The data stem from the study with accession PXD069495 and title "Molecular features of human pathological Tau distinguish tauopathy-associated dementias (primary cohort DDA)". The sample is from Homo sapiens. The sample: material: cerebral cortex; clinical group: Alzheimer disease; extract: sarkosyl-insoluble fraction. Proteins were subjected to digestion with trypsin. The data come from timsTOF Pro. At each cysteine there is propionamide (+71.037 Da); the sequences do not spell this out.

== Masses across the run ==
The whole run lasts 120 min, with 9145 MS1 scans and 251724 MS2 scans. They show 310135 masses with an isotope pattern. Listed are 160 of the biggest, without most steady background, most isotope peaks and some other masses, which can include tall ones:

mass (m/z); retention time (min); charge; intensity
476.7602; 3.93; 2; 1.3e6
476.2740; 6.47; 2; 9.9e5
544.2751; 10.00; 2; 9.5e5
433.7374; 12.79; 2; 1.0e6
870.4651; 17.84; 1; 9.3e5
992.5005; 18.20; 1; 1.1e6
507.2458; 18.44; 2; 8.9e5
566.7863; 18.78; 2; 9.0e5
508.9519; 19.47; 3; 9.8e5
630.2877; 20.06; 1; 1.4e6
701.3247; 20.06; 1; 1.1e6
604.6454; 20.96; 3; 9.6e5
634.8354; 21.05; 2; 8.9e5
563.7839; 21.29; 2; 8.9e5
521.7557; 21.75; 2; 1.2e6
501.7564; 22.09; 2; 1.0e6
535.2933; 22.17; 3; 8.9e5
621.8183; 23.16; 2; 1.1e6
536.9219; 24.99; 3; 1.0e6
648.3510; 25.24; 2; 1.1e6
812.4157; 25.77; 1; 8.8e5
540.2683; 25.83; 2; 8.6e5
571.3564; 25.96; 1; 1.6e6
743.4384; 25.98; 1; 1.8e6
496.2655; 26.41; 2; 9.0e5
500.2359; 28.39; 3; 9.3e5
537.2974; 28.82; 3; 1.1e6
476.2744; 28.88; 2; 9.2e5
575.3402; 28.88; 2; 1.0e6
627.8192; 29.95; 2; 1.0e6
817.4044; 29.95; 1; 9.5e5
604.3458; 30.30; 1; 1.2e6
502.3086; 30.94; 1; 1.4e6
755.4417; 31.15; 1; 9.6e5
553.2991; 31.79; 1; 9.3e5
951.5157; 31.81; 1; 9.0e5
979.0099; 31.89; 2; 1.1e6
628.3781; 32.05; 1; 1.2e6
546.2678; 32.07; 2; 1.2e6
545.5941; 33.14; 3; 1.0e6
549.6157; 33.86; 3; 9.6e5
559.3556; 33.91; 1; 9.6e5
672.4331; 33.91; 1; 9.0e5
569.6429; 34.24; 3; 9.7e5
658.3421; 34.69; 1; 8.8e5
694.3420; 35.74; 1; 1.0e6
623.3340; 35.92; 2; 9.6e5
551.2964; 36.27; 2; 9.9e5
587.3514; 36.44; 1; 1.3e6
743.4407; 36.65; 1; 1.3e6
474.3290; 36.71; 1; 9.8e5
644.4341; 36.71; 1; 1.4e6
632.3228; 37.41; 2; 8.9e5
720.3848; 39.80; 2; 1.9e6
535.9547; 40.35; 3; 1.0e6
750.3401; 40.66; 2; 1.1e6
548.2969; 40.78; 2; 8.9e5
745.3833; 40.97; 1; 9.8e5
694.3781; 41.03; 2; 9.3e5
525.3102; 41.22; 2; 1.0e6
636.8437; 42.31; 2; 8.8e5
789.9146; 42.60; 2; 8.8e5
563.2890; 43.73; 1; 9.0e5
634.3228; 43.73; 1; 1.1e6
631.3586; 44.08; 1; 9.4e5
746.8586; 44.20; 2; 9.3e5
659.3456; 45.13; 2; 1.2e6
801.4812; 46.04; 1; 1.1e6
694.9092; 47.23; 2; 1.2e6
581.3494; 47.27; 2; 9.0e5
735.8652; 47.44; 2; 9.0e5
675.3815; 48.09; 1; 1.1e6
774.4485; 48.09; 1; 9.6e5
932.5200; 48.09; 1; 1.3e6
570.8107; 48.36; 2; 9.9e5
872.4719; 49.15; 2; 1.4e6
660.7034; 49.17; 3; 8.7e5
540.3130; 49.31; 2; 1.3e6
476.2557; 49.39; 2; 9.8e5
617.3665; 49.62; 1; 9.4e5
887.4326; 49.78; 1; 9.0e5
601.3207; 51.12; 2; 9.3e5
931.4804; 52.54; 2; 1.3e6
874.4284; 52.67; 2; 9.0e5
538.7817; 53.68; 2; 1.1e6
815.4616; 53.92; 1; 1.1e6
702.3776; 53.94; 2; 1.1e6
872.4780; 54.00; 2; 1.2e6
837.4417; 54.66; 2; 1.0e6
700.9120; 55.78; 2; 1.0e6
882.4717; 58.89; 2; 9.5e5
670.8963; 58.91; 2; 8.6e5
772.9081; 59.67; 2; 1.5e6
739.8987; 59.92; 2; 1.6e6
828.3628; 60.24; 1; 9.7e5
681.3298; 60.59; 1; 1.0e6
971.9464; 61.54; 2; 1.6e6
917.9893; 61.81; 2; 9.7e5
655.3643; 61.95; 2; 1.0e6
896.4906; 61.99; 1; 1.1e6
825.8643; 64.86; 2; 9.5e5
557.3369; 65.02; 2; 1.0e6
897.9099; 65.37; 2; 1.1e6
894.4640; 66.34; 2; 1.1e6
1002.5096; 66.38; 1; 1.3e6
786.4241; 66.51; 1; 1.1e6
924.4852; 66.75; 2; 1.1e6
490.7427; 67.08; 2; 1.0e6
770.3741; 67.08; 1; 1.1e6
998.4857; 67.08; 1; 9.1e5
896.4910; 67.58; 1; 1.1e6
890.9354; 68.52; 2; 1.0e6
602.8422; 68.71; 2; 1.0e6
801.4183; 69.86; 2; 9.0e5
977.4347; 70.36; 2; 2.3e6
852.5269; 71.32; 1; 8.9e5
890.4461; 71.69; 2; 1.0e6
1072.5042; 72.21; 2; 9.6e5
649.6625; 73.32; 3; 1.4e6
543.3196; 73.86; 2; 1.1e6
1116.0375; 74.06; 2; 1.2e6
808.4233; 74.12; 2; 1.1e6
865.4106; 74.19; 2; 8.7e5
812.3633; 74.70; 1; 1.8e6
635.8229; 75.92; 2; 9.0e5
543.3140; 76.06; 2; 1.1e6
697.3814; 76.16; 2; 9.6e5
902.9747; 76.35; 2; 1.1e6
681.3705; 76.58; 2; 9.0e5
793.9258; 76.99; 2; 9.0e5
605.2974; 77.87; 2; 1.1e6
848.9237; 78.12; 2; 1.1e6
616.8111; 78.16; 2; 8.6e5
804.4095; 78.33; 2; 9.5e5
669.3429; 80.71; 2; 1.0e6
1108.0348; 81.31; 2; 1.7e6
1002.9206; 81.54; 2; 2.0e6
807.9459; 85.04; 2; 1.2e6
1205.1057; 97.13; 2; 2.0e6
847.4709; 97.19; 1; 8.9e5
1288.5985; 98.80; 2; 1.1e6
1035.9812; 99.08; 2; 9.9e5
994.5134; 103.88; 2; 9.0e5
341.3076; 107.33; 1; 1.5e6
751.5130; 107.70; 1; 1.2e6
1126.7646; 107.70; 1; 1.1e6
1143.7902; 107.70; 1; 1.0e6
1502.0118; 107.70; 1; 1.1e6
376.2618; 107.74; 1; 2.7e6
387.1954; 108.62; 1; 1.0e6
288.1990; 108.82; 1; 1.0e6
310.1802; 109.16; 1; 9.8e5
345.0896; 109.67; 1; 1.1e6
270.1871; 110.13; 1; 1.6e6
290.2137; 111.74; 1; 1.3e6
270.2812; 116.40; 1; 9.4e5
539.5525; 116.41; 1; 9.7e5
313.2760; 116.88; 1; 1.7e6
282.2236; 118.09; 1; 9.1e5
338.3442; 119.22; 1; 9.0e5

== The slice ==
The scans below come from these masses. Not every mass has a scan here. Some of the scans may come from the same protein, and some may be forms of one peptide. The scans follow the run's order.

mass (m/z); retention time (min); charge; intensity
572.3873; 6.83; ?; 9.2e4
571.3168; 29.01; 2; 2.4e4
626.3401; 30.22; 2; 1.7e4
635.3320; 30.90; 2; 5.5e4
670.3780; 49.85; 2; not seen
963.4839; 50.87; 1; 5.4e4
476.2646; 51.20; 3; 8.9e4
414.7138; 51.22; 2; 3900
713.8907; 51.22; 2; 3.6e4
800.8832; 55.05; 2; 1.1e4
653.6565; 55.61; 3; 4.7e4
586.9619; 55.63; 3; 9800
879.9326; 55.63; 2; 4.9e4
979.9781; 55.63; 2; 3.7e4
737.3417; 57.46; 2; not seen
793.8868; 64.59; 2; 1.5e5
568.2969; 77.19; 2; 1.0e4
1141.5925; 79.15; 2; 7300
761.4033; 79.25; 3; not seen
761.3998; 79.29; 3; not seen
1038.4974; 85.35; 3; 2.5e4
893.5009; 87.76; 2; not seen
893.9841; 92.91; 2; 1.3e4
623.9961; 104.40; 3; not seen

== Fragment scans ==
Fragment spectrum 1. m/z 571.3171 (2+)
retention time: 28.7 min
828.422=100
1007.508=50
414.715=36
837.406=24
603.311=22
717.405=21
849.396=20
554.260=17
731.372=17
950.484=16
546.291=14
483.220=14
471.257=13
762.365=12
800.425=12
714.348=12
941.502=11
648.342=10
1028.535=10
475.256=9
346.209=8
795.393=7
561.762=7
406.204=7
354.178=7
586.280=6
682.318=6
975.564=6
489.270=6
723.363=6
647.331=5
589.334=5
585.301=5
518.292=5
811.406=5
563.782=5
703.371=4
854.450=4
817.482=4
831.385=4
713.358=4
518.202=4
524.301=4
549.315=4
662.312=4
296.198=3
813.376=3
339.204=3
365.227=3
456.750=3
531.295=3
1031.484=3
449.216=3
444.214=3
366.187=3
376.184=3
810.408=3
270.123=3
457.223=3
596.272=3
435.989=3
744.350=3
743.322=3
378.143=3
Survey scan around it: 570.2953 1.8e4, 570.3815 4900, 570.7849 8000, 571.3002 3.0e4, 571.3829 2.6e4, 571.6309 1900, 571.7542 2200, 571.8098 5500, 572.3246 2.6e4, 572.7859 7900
Match: LSLPQQEAQK [99%]
From: AP-2 complex subunit alpha-1 (AP2A1, O95782)
Ions assigned: 828.422 = y7; 414.715 = y7^2; 603.311 = y5; 554.260 = int PQQEA; 731.372 = y6; 483.220 = int PQQE; 471.257 = y8^2; 714.348 = y6-NH3; 941.502 = y8; 1028.535 = y9; 475.256 = y4; 346.209 = y3; 406.204 = y7-NH3^2; 354.178 = int PQQ; 586.280 = y5-NH3; 682.318 = int PQQEAQ; 585.301 = y5-H2O; 811.406 = y7-NH3; 713.358 = y6-H2O; 296.198 = b3-H2O; 339.204 = int LPQ; 366.187 = y6^2; 810.408 = y7-H2O

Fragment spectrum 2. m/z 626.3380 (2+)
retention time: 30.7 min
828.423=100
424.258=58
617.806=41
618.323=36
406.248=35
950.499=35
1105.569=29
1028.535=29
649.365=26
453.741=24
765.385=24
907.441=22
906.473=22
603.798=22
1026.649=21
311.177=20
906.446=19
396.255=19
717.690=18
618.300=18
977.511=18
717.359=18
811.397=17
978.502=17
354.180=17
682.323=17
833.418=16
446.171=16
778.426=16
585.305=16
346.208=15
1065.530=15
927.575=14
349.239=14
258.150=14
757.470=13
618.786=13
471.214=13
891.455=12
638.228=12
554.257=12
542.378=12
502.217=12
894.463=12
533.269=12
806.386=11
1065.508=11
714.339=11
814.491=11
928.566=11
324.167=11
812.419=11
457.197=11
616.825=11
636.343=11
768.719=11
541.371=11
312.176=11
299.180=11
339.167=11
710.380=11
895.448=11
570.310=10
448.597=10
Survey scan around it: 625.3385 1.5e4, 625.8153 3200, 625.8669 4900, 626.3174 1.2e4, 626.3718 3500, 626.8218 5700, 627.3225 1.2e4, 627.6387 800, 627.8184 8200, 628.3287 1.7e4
Match: QLS[-18.0106]LPQQEAQK [50%]; alternatively anything else [50%]
From: AP-2 complex subunit alpha-1 (AP2A1, O95782), if the peptide is right
Ions assigned: 828.423 = y7; 424.258 = b4; 406.248 = b4-H2O; 1105.569 = b10; 649.365 = b6; 906.473 = b8; 311.177 = b3; 977.511 = b9; 811.397 = y7-NH3; 354.180 = int PQQ; 682.323 = int PQQEAQ; 585.305 = y5-H2O; 346.208 = y3; 258.150 = y2-NH3; 554.257 = int PQQEA; 714.339 = y6-NH3

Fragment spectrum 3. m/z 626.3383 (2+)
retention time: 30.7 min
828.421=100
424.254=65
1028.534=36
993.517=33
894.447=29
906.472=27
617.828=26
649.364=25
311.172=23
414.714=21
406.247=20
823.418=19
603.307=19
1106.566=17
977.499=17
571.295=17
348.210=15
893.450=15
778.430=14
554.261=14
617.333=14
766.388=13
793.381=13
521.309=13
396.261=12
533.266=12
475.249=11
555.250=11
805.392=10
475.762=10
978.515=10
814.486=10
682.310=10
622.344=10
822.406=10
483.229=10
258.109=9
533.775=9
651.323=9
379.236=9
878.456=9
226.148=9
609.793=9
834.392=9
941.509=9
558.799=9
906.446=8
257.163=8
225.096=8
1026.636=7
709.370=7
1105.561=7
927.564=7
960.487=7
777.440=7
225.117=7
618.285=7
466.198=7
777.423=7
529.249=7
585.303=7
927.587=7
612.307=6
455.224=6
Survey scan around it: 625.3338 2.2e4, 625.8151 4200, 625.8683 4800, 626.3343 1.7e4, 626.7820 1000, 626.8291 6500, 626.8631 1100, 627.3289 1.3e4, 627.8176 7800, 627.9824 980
Match: unknown

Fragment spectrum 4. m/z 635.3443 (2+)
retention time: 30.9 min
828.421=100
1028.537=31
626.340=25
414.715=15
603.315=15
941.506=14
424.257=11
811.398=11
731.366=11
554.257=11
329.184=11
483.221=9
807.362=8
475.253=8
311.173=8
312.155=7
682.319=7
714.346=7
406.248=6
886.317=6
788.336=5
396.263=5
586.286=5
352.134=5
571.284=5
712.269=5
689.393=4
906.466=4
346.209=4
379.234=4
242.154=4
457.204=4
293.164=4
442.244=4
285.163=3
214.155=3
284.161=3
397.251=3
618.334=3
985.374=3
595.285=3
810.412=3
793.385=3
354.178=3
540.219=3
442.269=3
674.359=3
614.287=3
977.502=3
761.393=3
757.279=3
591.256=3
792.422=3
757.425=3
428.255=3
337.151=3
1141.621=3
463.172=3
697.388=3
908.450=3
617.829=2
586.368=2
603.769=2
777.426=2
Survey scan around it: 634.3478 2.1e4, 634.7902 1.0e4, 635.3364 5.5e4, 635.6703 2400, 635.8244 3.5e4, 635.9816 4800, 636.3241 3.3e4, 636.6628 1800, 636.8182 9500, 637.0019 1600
Compared with scan 1, this peptide measures about 128.05 Da heavier. Recurring here: scan 1's y3, y4, y5, y6, y7, y7^2, y8 and y9.
Match: QLSLPQQEAQK [99%]
From: AP-2 complex subunit alpha-1 (AP2A1, O95782)
Ions assigned: 828.421 = y7; 1028.537 = y9; 626.340 = p-H2O^2; 414.715 = y7^2; 603.315 = y5; 941.506 = y8; 424.257 = b4-H2O; 811.398 = y7-NH3; 731.366 = y6; 554.257 = int PQQEA; 329.184 = b3; 483.221 = int PQQE; 475.253 = y4; 311.173 = b3-H2O; 312.155 = b3-NH3; 682.319 = int PQQEAQ; 714.346 = y6-NH3; 586.286 = y5-NH3; 906.466 = b8-H2O; 346.209 = y3; 242.154 = b2; 457.204 = int QQEA; 214.155 = a2; 810.412 = y7-H2O; 354.178 = int PQQ; 442.269 = b4; 977.502 = b9-H2O; 1141.621 = y10; 777.426 = b7-H2O

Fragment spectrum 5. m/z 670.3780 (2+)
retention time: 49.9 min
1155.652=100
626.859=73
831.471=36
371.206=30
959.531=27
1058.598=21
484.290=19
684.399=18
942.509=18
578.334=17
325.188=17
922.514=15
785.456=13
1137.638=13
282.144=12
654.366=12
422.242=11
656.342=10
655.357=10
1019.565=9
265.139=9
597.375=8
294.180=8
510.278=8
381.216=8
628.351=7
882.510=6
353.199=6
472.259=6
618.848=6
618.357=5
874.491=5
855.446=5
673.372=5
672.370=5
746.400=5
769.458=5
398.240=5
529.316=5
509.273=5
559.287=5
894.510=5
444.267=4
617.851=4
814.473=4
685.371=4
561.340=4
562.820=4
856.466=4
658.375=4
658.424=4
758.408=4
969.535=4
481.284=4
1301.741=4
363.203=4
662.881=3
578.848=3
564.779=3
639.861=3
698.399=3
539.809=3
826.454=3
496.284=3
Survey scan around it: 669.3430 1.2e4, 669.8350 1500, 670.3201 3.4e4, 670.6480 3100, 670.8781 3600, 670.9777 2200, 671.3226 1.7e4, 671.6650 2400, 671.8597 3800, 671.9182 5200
Match: SPPVQFSLLHSK [99%]
From: AP-2 complex subunit alpha-1 (AP2A1, O95782)
Ions assigned: 1155.652 = y10; 626.859 = y11^2; 831.471 = y7; 371.206 = y3; 959.531 = y8; 1058.598 = y9; 484.290 = y4; 684.399 = y6; 942.509 = y8-NH3; 578.334 = y10^2; 325.188 = int PVQ; 1137.638 = y10-H2O; 282.144 = b3; 422.242 = int PPVQ; 656.342 = b6; 597.375 = y5; 294.180 = int PPV; 381.216 = b4; 628.351 = a6; 353.199 = y3-H2O; 472.259 = int PVQF; 618.357 = y11-H2O^2 isotope; 672.370 = int PVQFSL; 509.273 = b5; 559.287 = int PVQFS; 617.851 = y11-H2O^2; 856.466 = b8; 969.535 = b9; 363.203 = b4-H2O

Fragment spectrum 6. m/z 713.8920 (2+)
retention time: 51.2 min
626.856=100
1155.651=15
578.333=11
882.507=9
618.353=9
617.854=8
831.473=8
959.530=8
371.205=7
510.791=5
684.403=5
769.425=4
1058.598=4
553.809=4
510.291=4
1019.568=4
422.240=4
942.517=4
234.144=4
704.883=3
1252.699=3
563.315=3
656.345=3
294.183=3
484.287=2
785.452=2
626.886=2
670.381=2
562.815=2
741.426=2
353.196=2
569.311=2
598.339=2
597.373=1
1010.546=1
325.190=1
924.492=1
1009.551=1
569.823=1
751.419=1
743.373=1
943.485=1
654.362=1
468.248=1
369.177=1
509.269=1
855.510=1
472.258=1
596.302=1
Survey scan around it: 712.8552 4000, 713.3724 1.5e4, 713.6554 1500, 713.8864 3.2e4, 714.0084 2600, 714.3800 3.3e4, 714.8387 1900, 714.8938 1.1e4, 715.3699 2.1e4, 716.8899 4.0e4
Against scan 5, this peptide measures about 87.03 Da heavier. Recurring here: that scan's y5, y6, y7, y8, y9, y10, y10^2 and y11^2. Moved by the same mass: that scan's b3 to 369.177 (b4 here), b4 to 468.248 (b5 here), b5 to 596.302 (b6 here), b6 to 743.373 (b7 here), b8 to 943.485 (b9 here).
Match: SSPPVQFSLLHSK [99%]
From: AP-2 complex subunit alpha-1 (AP2A1, O95782)
Ions assigned: 626.856 = y11^2; 1155.651 = y10; 578.333 = y10^2; 618.353 = y11-H2O^2 isotope; 617.854 = y11-H2O^2; 831.473 = y7; 959.530 = y8; 371.205 = y3; 684.403 = y6; 1058.598 = y9; 422.240 = int PPVQ; 942.517 = y8-NH3; 234.144 = y2; 704.883 = p-H2O^2; 1252.699 = y11; 656.345 = int PPVQFS; 294.183 = int PPV; 484.287 = y4; 670.381 = y12^2; 353.196 = y3-H2O; 569.311 = int PPVQF; 597.373 = y5; 325.190 = int PVQ; 569.823 = y10-NH3^2; 743.373 = b7; 943.485 = b9; 468.248 = b5; 369.177 = b4; 472.258 = int PVQF; 596.302 = b6

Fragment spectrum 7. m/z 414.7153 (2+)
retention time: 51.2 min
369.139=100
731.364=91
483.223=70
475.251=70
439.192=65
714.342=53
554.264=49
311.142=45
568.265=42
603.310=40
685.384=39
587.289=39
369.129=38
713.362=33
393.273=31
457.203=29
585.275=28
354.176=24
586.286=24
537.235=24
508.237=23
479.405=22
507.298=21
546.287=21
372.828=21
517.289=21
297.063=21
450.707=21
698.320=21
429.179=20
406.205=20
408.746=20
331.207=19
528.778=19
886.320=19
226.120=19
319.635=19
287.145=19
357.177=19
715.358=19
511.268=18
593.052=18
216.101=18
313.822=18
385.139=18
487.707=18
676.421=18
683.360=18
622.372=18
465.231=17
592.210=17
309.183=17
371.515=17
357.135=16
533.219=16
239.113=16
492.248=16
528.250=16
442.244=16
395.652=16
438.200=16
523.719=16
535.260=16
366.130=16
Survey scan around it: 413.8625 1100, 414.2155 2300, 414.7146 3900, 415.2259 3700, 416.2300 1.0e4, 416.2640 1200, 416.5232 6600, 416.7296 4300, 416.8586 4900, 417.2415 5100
Compared with scan 1, this peptide measures about 313.20 Da lighter. The peaks in common include scan 1's y4, y5 and y6.
Match: PQQEAQK [95%]
From: AP-2 complex subunit alpha-1 (AP2A1, O95782)
Ions assigned: 731.364 = y6; 483.223 = b4; 475.251 = y4; 714.342 = y6-NH3; 554.264 = b5; 603.310 = y5; 713.362 = y6-H2O; 457.203 = int QQEA; 354.176 = b3; 586.286 = y5-NH3; 537.235 = b5-NH3; 406.205 = p-NH3^2; 226.120 = b2; 357.177 = y6-H2O^2

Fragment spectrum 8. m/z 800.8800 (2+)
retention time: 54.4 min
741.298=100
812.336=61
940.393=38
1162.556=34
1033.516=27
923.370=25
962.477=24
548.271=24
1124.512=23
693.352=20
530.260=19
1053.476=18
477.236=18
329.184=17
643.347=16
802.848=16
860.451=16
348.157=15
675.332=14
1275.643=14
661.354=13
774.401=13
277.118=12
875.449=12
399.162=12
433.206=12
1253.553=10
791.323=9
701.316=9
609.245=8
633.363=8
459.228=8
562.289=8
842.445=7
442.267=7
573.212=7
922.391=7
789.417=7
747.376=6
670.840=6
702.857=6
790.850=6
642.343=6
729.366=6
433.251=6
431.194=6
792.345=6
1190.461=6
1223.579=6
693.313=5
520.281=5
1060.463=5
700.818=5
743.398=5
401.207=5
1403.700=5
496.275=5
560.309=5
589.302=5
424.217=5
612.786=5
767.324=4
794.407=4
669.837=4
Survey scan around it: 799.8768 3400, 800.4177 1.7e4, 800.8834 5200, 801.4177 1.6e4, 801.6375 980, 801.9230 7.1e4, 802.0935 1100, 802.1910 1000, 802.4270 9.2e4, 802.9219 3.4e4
Match: TVFEALQAPACHEN [99%]
From: AP-2 complex subunit alpha-1 (AP2A1, O95782) (or a close relative)
Ions assigned: 741.298 = y6; 812.336 = y7; 940.393 = y8; 923.370 = y8-NH3; 548.271 = b5; 1124.512 = y10; 530.260 = b5-H2O; 1053.476 = y9; 477.236 = b4; 643.347 = b6-H2O; 860.451 = b8; 348.157 = int FEA; 661.354 = b6; 277.118 = int FE; 399.162 = y3; 1253.553 = y11; 609.245 = int PACHE; 633.363 = a6; 459.228 = b4-H2O; 842.445 = b8-H2O; 573.212 = y4; 922.391 = y8-H2O; 789.417 = b7; 700.818 = y12^2

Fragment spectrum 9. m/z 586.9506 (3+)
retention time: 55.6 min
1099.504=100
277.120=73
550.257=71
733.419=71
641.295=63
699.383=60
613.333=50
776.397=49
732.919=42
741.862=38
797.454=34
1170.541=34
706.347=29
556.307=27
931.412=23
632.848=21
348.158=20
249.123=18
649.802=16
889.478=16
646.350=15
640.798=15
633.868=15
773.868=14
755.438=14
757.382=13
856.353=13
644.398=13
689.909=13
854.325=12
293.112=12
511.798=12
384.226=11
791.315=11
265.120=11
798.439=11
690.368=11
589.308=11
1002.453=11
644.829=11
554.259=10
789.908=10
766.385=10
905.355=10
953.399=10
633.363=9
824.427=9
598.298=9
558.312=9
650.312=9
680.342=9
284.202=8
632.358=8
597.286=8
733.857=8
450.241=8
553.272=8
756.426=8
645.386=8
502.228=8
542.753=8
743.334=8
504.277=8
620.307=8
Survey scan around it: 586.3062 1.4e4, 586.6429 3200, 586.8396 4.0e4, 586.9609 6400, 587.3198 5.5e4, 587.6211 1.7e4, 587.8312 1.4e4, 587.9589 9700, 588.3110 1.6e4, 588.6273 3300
Match: FEALQAPACHENMVK [99%]
From: AP-2 complex subunit alpha-1 (AP2A1, O95782)
Ions assigned: 1099.504 = y9; 277.120 = b2; 550.257 = y9^2; 641.295 = y11-NH3^2; 741.862 = y13^2; 1170.541 = y10; 706.347 = y12^2; 931.412 = y7; 348.158 = b3; 249.123 = a2; 649.802 = y11^2; 640.798 = y11-H2O^2; 757.382 = b7; 384.226 = int ALQA; 589.308 = b5; 620.307 = y5

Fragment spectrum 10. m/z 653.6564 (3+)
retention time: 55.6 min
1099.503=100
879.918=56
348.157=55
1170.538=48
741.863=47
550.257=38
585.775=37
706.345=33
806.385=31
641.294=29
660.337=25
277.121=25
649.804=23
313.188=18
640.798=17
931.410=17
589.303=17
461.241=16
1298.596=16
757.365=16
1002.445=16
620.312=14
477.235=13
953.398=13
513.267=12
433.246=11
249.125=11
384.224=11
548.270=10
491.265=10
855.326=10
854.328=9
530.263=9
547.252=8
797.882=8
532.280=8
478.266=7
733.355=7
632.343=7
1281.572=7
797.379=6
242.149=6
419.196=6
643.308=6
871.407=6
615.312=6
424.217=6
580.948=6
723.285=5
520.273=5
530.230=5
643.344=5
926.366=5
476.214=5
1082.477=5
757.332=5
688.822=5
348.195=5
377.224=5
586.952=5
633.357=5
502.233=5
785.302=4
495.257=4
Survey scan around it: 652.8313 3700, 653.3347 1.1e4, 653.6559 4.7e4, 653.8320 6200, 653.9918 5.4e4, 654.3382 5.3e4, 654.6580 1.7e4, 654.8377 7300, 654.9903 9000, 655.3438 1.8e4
Against scan 9, the neutral mass is about 200.12 Da heavier. The two peak together, so the shorter may have broken off the longer in the ion source. Shared peaks include scan 9's y5, y7, y9, y9^2, y10, y11^2, y12^2 and y13^2. Shifted by that mass: that scan's b2 to 477.235 (b4 here), b3 to 548.270 (b5 here).
Match: TVFEALQAPACHENMVK [99%]
From: AP-2 complex subunit alpha-1 (AP2A1, O95782)
Ions assigned: 1099.503 = y9; 879.918 = y15^2; 348.157 = int FEA; 1170.538 = y10; 741.863 = y13^2; 550.257 = y9^2; 585.775 = y10^2; 706.345 = y12^2; 806.385 = y14^2; 641.294 = y11-NH3^2; 277.121 = int FE; 649.804 = y11^2; 313.188 = int ALQ; 640.798 = y11-H2O^2; 931.410 = y7; 461.241 = int FEAL; 1298.596 = y11; 757.365 = y6; 1002.445 = y8; 620.312 = y5; 477.235 = b4; 249.125 = int FE-CO; 384.224 = int ALQA; 548.270 = b5; 491.265 = y4; 530.263 = b5-H2O; 797.882 = y14-H2O^2 isotope; 733.355 = y13-NH3^2; 1281.572 = y11-NH3; 797.379 = y14-H2O^2; 242.149 = int LQ; 871.407 = y15-NH3^2; 723.285 = int PACHEN; 520.273 = a5; 643.344 = b6-H2O; 1082.477 = y9-NH3; 348.195 = b3; 377.224 = y3; 586.952 = y15^3

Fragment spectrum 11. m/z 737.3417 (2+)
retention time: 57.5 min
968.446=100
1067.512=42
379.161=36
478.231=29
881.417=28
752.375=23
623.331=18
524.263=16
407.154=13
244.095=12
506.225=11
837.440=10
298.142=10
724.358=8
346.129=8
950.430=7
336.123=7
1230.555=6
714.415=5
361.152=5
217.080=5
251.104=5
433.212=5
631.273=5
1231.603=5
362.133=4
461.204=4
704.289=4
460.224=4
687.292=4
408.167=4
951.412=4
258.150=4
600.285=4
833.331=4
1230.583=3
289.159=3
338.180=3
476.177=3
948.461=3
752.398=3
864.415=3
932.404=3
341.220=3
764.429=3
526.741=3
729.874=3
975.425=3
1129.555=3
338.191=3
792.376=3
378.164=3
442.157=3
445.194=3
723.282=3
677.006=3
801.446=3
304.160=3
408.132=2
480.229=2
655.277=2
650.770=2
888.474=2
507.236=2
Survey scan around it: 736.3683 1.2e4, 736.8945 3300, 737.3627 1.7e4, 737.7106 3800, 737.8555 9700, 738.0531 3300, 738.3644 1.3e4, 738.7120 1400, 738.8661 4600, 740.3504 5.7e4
Match: AGDYVSEEVWYR [99%]
From: AP-2 complex subunit alpha-1 (AP2A1, O95782) (or a close relative)
Ions assigned: 968.446 = y7; 1067.512 = y8; 379.161 = a4; 478.231 = a5; 881.417 = y6; 752.375 = y5; 623.331 = y4; 524.263 = y3; 407.154 = b4; 244.095 = b3; 506.225 = b5; 950.430 = y7-H2O; 217.080 = int SE; 704.289 = b7-H2O; 951.412 = y7-NH3; 833.331 = b8-H2O; 1230.583 = y9; 338.180 = y2; 932.404 = b9-H2O; 378.164 = int DYV; 445.194 = int VSEE; 507.236 = y3-NH3

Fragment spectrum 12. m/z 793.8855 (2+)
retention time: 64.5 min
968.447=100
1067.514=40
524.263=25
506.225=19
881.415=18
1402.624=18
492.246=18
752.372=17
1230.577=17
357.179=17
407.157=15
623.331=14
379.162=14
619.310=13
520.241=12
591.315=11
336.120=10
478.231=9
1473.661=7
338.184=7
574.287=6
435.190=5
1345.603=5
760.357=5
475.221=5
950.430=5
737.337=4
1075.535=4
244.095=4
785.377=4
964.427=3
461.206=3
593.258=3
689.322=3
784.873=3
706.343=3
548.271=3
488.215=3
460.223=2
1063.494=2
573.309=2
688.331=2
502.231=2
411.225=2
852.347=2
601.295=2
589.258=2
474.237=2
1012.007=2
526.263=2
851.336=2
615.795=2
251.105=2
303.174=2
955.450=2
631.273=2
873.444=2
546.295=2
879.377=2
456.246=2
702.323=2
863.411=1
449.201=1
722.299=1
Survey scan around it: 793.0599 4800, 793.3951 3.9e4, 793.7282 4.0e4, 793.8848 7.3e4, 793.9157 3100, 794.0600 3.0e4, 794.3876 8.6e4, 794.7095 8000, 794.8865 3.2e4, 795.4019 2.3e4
Relative to scan 11, this peptide measures about 113.09 Da heavier. The peaks in common include that scan's y2, y3, y4, y5, y6, y7, y8 and y9. Shifted by that mass: scan 11's b3 to 357.179 (b4 here), b4 to 520.241 (b5 here), b5 to 619.310 (b6 here).
Match: IAGDYVSEEVWYR [99%]
From: AP-2 complex subunit alpha-1 (AP2A1, O95782) (or a close relative)
Ions assigned: 968.447 = y7; 1067.514 = y8; 524.263 = y3; 881.415 = y6; 1402.624 = y11; 492.246 = a5; 752.372 = y5; 1230.577 = y9; 357.179 = b4; 407.157 = int AGDY; 623.331 = y4; 619.310 = b6; 520.241 = b5; 591.315 = a6; 336.120 = int GDY; 1473.661 = y12; 338.184 = y2; 435.190 = int GDYV; 1345.603 = y10; 950.430 = y7-H2O; 737.337 = y12^2; 244.095 = int AGD; 785.377 = p-H2O^2 isotope; 964.427 = b9; 784.873 = p-H2O^2; 706.343 = b7; 1063.494 = b10; 688.331 = b7-H2O; 502.231 = b5-H2O; 601.295 = b6-H2O; 615.795 = y9^2; 863.411 = y6-H2O

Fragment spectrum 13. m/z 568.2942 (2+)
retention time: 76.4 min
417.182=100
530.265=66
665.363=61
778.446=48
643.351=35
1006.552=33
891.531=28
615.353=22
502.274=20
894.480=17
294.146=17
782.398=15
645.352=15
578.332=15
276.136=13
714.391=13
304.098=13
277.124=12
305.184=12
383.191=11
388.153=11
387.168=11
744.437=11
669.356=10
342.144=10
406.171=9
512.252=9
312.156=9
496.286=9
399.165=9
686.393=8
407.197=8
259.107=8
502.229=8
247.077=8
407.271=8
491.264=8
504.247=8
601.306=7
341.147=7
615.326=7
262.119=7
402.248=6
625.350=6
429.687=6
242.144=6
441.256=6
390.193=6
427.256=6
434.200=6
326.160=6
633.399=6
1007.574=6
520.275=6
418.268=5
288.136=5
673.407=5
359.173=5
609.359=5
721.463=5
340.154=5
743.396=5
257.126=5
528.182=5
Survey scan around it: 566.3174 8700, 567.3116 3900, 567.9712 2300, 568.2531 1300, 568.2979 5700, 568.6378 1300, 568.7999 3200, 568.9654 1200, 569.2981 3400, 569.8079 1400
Match: LCELLAQQF [99%]
From: AP-2 complex subunit alpha-1 (AP2A1, O95782)
Ions assigned: 417.182 = b3; 530.265 = b4; 643.351 = b5; 615.353 = a5; 502.274 = a4; 294.146 = y2; 276.136 = y2-H2O; 714.391 = b6; 277.124 = y2-NH3; 512.252 = b4-H2O; 399.165 = b3-H2O; 686.393 = a6; 427.256 = int ELLA; 288.136 = b2

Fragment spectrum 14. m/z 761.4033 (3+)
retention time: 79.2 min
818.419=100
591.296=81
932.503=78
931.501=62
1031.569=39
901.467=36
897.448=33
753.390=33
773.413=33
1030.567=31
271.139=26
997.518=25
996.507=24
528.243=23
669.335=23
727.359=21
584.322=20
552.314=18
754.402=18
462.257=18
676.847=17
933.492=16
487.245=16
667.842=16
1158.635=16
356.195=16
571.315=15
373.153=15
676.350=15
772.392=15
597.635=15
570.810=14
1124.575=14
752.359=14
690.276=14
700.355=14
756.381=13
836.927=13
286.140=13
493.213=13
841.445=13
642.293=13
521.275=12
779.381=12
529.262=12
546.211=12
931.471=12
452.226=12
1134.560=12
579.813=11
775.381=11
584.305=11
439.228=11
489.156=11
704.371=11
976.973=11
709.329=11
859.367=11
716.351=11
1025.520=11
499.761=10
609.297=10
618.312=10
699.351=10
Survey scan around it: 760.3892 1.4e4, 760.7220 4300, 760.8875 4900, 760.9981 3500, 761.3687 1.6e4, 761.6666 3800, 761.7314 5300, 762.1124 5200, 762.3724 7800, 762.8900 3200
Match: VAAQVDGGAQVQQVLNIECLR [99%]
From: AP-2 complex subunit alpha-1 (AP2A1, O95782)
Ions assigned: 818.419 = y6; 591.296 = y4; 931.501 = y7; 1031.569 = y8 isotope; 897.448 = b10; 1030.567 = y8; 271.139 = int AAQ; 997.518 = b11 isotope; 996.507 = b11; 462.257 = y3; 1158.635 = y9; 356.195 = int QVQ; 571.315 = y9-NH3^2; 570.810 = y9-H2O^2; 1124.575 = b12; 752.359 = b9-NH3; 841.445 = y15-NH3^2; 579.813 = y9^2; 584.305 = b6; 704.371 = y5

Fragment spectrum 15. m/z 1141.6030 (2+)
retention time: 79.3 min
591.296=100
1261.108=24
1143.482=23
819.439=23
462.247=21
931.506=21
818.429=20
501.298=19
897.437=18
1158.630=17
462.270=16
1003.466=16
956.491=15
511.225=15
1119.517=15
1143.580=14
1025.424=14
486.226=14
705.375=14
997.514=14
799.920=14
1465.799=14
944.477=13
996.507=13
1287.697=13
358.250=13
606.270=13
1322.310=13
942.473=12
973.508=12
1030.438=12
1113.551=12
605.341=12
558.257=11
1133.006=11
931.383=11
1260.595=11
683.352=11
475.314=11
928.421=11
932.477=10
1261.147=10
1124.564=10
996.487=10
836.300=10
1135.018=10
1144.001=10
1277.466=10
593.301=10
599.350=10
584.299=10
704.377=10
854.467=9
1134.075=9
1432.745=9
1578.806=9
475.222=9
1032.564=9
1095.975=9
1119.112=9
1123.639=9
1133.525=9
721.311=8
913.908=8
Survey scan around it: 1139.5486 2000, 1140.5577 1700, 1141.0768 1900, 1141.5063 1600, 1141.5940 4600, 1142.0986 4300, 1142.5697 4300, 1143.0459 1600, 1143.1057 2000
The same neutral mass as scan 14, at another charge and at about the same time. Shared peaks include that scan's b11, b12, y3, y4, y5, y6, y7 and y9.
Match: VAAQVDGGAQVQQVLNIECLR [90%]
From: AP-2 complex subunit alpha-1 (AP2A1, O95782)
Ions assigned: 591.296 = y4; 462.247 = y3; 931.506 = y7; 818.429 = y6; 897.437 = b10; 1158.630 = y9; 997.514 = b11 isotope; 996.507 = b11; 1124.564 = b12; 584.299 = b6; 704.377 = y5; 1578.806 = b16

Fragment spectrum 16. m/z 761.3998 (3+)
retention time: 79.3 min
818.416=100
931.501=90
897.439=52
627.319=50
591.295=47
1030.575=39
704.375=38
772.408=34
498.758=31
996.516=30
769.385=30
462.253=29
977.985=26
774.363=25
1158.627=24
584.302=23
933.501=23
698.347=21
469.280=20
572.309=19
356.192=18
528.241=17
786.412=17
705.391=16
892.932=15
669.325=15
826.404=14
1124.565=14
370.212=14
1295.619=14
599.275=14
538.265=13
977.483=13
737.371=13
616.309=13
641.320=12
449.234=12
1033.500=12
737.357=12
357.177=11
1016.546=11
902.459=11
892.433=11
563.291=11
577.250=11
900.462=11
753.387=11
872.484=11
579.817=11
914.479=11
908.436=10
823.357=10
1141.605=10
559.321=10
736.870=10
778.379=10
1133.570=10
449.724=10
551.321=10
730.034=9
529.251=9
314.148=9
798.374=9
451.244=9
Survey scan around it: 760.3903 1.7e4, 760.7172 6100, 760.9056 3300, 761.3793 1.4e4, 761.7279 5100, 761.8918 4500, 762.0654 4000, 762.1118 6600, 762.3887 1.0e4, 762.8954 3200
Same precursor as scan 14 and at about the same time. The peaks in common include that scan's y3, y4, y5, y6, y7, y8, y9 and y9^2.
Match: VAAQVDGGAQVQQVLNIECLR [99%]
From: AP-2 complex subunit alpha-1 (AP2A1, O95782)
Ions assigned: 818.416 = y6; 931.501 = y7; 897.439 = b10; 591.295 = y4; 1030.575 = y8; 704.375 = y5; 996.516 = b11; 769.385 = b9; 462.253 = y3; 1158.627 = y9; 584.302 = b6; 698.347 = b8; 469.280 = b5; 356.192 = int QVQ; 1124.565 = b12; 370.212 = b4; 641.320 = b7; 357.177 = int NIE; 579.817 = y9^2; 914.479 = y7-NH3; 1141.605 = y9-NH3; 314.148 = int GGAQ

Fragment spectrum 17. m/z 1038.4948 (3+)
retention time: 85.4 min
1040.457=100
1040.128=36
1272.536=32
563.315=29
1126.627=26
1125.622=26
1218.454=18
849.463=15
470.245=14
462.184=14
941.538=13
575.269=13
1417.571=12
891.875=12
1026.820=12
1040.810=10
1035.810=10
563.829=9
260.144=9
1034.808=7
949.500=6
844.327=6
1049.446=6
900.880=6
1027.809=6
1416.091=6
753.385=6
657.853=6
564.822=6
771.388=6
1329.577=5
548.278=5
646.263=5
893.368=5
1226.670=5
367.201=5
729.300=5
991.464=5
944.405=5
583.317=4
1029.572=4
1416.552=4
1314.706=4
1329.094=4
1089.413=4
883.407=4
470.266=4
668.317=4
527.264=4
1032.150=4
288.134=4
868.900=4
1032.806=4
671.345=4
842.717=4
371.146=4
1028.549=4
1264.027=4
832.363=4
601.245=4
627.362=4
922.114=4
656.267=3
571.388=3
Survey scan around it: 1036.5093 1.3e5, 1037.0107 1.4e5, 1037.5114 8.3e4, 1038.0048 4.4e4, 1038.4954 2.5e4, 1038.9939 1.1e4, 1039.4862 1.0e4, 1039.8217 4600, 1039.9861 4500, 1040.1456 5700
Match: DPSSNDIN[+0.9840]GGMEPTPSTVSTPSPSADLLGLR [85%]; alternatively anything else [15%]
From: AP-2 complex subunit alpha-1 (AP2A1, O95782)
Ions assigned: 563.315 = y11^2; 1126.627 = y11 isotope; 1125.622 = y11; 1218.454 = b12; 941.538 = y9; 844.327 = b8; 1226.670 = y12; 729.300 = b7; 1416.552 = b14; 1089.413 = b11; 1032.806 = p-NH3^3; 571.388 = y5

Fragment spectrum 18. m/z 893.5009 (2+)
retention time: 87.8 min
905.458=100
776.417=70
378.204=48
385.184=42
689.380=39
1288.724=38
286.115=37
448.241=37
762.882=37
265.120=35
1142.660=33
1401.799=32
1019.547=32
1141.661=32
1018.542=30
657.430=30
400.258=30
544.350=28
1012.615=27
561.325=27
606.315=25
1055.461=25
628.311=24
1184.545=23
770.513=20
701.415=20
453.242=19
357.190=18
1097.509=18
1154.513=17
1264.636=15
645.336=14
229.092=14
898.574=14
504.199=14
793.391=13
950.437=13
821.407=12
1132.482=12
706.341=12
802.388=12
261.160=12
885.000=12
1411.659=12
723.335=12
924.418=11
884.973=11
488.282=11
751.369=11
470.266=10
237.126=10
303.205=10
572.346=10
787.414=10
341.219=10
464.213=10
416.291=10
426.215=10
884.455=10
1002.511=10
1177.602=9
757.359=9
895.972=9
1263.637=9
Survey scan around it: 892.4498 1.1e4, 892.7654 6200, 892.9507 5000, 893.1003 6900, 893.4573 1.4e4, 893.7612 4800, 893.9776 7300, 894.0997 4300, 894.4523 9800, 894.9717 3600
Match: NNGVLFENQLLQIGVK [99%]
From: AP-2 complex subunit alpha-1 (AP2A1, O95782)
Ions assigned: 385.184 = b4; 1288.724 = y11; 286.115 = b3; 1142.660 = y10 isotope; 1401.799 = y12; 1141.661 = y10; 657.430 = y6; 544.350 = y5; 1012.615 = y9; 628.311 = b6-NH3; 770.513 = y7; 701.415 = y12^2; 357.190 = a4; 645.336 = b6; 229.092 = b2; 898.574 = y8; 884.973 = p-NH3^2; 303.205 = y3; 416.291 = y4; 757.359 = b7-NH3

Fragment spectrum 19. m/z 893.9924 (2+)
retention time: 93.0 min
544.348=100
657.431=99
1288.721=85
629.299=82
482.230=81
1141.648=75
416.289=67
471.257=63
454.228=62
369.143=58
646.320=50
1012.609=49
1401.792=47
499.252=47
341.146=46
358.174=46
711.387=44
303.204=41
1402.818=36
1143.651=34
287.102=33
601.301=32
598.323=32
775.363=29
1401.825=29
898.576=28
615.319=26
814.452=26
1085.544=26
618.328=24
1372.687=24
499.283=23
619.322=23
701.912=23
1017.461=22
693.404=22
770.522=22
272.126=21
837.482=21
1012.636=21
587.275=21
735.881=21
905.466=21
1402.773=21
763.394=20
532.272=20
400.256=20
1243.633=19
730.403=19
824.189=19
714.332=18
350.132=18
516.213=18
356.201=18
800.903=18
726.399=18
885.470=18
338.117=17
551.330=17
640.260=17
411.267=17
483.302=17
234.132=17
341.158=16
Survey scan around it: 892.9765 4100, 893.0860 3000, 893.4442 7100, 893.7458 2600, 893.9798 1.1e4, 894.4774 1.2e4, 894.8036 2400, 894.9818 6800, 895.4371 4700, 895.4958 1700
Compared with scan 18, the neutral mass is about 0.98 Da heavier. Shared peaks include that scan's y5, y6, y7, y8, y9, y10, y11 and y12. Moved by the same mass: scan 18's b3 to 287.102, b6 to 646.320.
Match: NN[+0.9840]GVLFENQLLQIGVK [95%]
From: AP-2 complex subunit alpha-1 (AP2A1, O95782)
Ions assigned: 544.348 = y5; 657.431 = y6; 1288.721 = y11; 629.299 = b6-NH3; 482.230 = b5-NH3; 1141.648 = y10; 416.289 = y4; 471.257 = a5; 369.143 = b4-NH3; 646.320 = b6; 1012.609 = y9; 499.252 = b5; 303.204 = y3; 1402.818 = y12 isotope; 287.102 = b3; 775.363 = b7; 1401.825 = y12; 898.576 = y8; 618.328 = a6; 1017.461 = b9; 770.522 = y7; 272.126 = int N[+0.9840]GV; 1243.633 = b11; 885.470 = p-NH3^2

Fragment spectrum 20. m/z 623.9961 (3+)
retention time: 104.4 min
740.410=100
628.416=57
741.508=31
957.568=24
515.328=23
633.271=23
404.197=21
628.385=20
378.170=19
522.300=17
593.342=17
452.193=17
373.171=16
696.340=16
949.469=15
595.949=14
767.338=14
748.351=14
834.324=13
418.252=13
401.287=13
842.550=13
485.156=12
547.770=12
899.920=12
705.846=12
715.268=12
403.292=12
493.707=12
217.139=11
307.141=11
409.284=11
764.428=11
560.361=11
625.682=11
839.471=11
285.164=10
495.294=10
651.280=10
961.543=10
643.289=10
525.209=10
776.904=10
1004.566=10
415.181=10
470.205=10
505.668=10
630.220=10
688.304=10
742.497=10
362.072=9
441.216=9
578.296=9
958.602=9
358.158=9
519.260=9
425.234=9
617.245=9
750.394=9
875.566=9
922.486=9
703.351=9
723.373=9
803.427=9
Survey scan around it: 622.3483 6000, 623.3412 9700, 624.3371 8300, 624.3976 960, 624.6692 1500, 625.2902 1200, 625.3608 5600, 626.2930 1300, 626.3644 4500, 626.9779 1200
Match: VDYSWYVDTILNLIR [99%]
From: AP-2 complex subunit alpha-1 (AP2A1, O95782)
Ions assigned: 628.416 = y5; 741.508 = y6; 957.568 = y8; 515.328 = y4; 633.271 = b5-H2O; 378.170 = b3; 401.287 = y3; 842.550 = y7; 651.280 = b5

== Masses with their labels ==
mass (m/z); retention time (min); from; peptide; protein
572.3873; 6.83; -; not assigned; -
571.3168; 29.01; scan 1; LSLPQQEAQK; AP2A1
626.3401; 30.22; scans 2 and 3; QLS[-18.0106]LPQQEAQK (uncertain); AP2A1, if the peptide is right
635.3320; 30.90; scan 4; QLSLPQQEAQK; AP2A1
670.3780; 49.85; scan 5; SPPVQFSLLHSK; AP2A1
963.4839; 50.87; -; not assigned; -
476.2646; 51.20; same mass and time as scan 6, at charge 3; SSPPVQFSLLHSK; AP2A1
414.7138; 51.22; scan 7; PQQEAQK; AP2A1
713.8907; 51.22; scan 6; SSPPVQFSLLHSK; AP2A1
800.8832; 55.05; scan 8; TVFEALQAPACHEN; AP2A1 (or a close relative)
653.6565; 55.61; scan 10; TVFEALQAPACHENMVK; AP2A1
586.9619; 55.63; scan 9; FEALQAPACHENMVK; AP2A1
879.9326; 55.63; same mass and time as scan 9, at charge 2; FEALQAPACHENMVK; AP2A1
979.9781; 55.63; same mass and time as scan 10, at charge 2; TVFEALQAPACHENMVK; AP2A1
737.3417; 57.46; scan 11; AGDYVSEEVWYR; AP2A1 (or a close relative)
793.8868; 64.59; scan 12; IAGDYVSEEVWYR; AP2A1 (or a close relative)
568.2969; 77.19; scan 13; LCELLAQQF; AP2A1
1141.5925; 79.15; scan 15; VAAQVDGGAQVQQVLNIECLR; AP2A1
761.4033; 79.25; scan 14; VAAQVDGGAQVQQVLNIECLR; AP2A1
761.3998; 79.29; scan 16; VAAQVDGGAQVQQVLNIECLR; AP2A1
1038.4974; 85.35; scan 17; DPSSNDIN[+0.9840]GGMEPTPSTVSTPSPSADLLGLR; AP2A1
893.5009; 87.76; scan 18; NNGVLFENQLLQIGVK; AP2A1
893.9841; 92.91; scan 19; NN[+0.9840]GVLFENQLLQIGVK; AP2A1
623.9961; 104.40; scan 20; VDYSWYVDTILNLIR; AP2A1

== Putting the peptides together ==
- Scans 1, 4, 5, 6, 7, 8, 9, 10, 11, 12, 13, 14, 15, 16, 17, 18, 19 and 20: 15 peptides of AP-2 complex subunit alpha-1 (AP2A1, O95782). These scans cover residues 437-464, 482-498, 517-529, 634-664, 751-766, 812-832, 881-891 and 969-977 of its 977 residues. 3 of the peptides could also come from a close relative. Scan 2 may belong here too.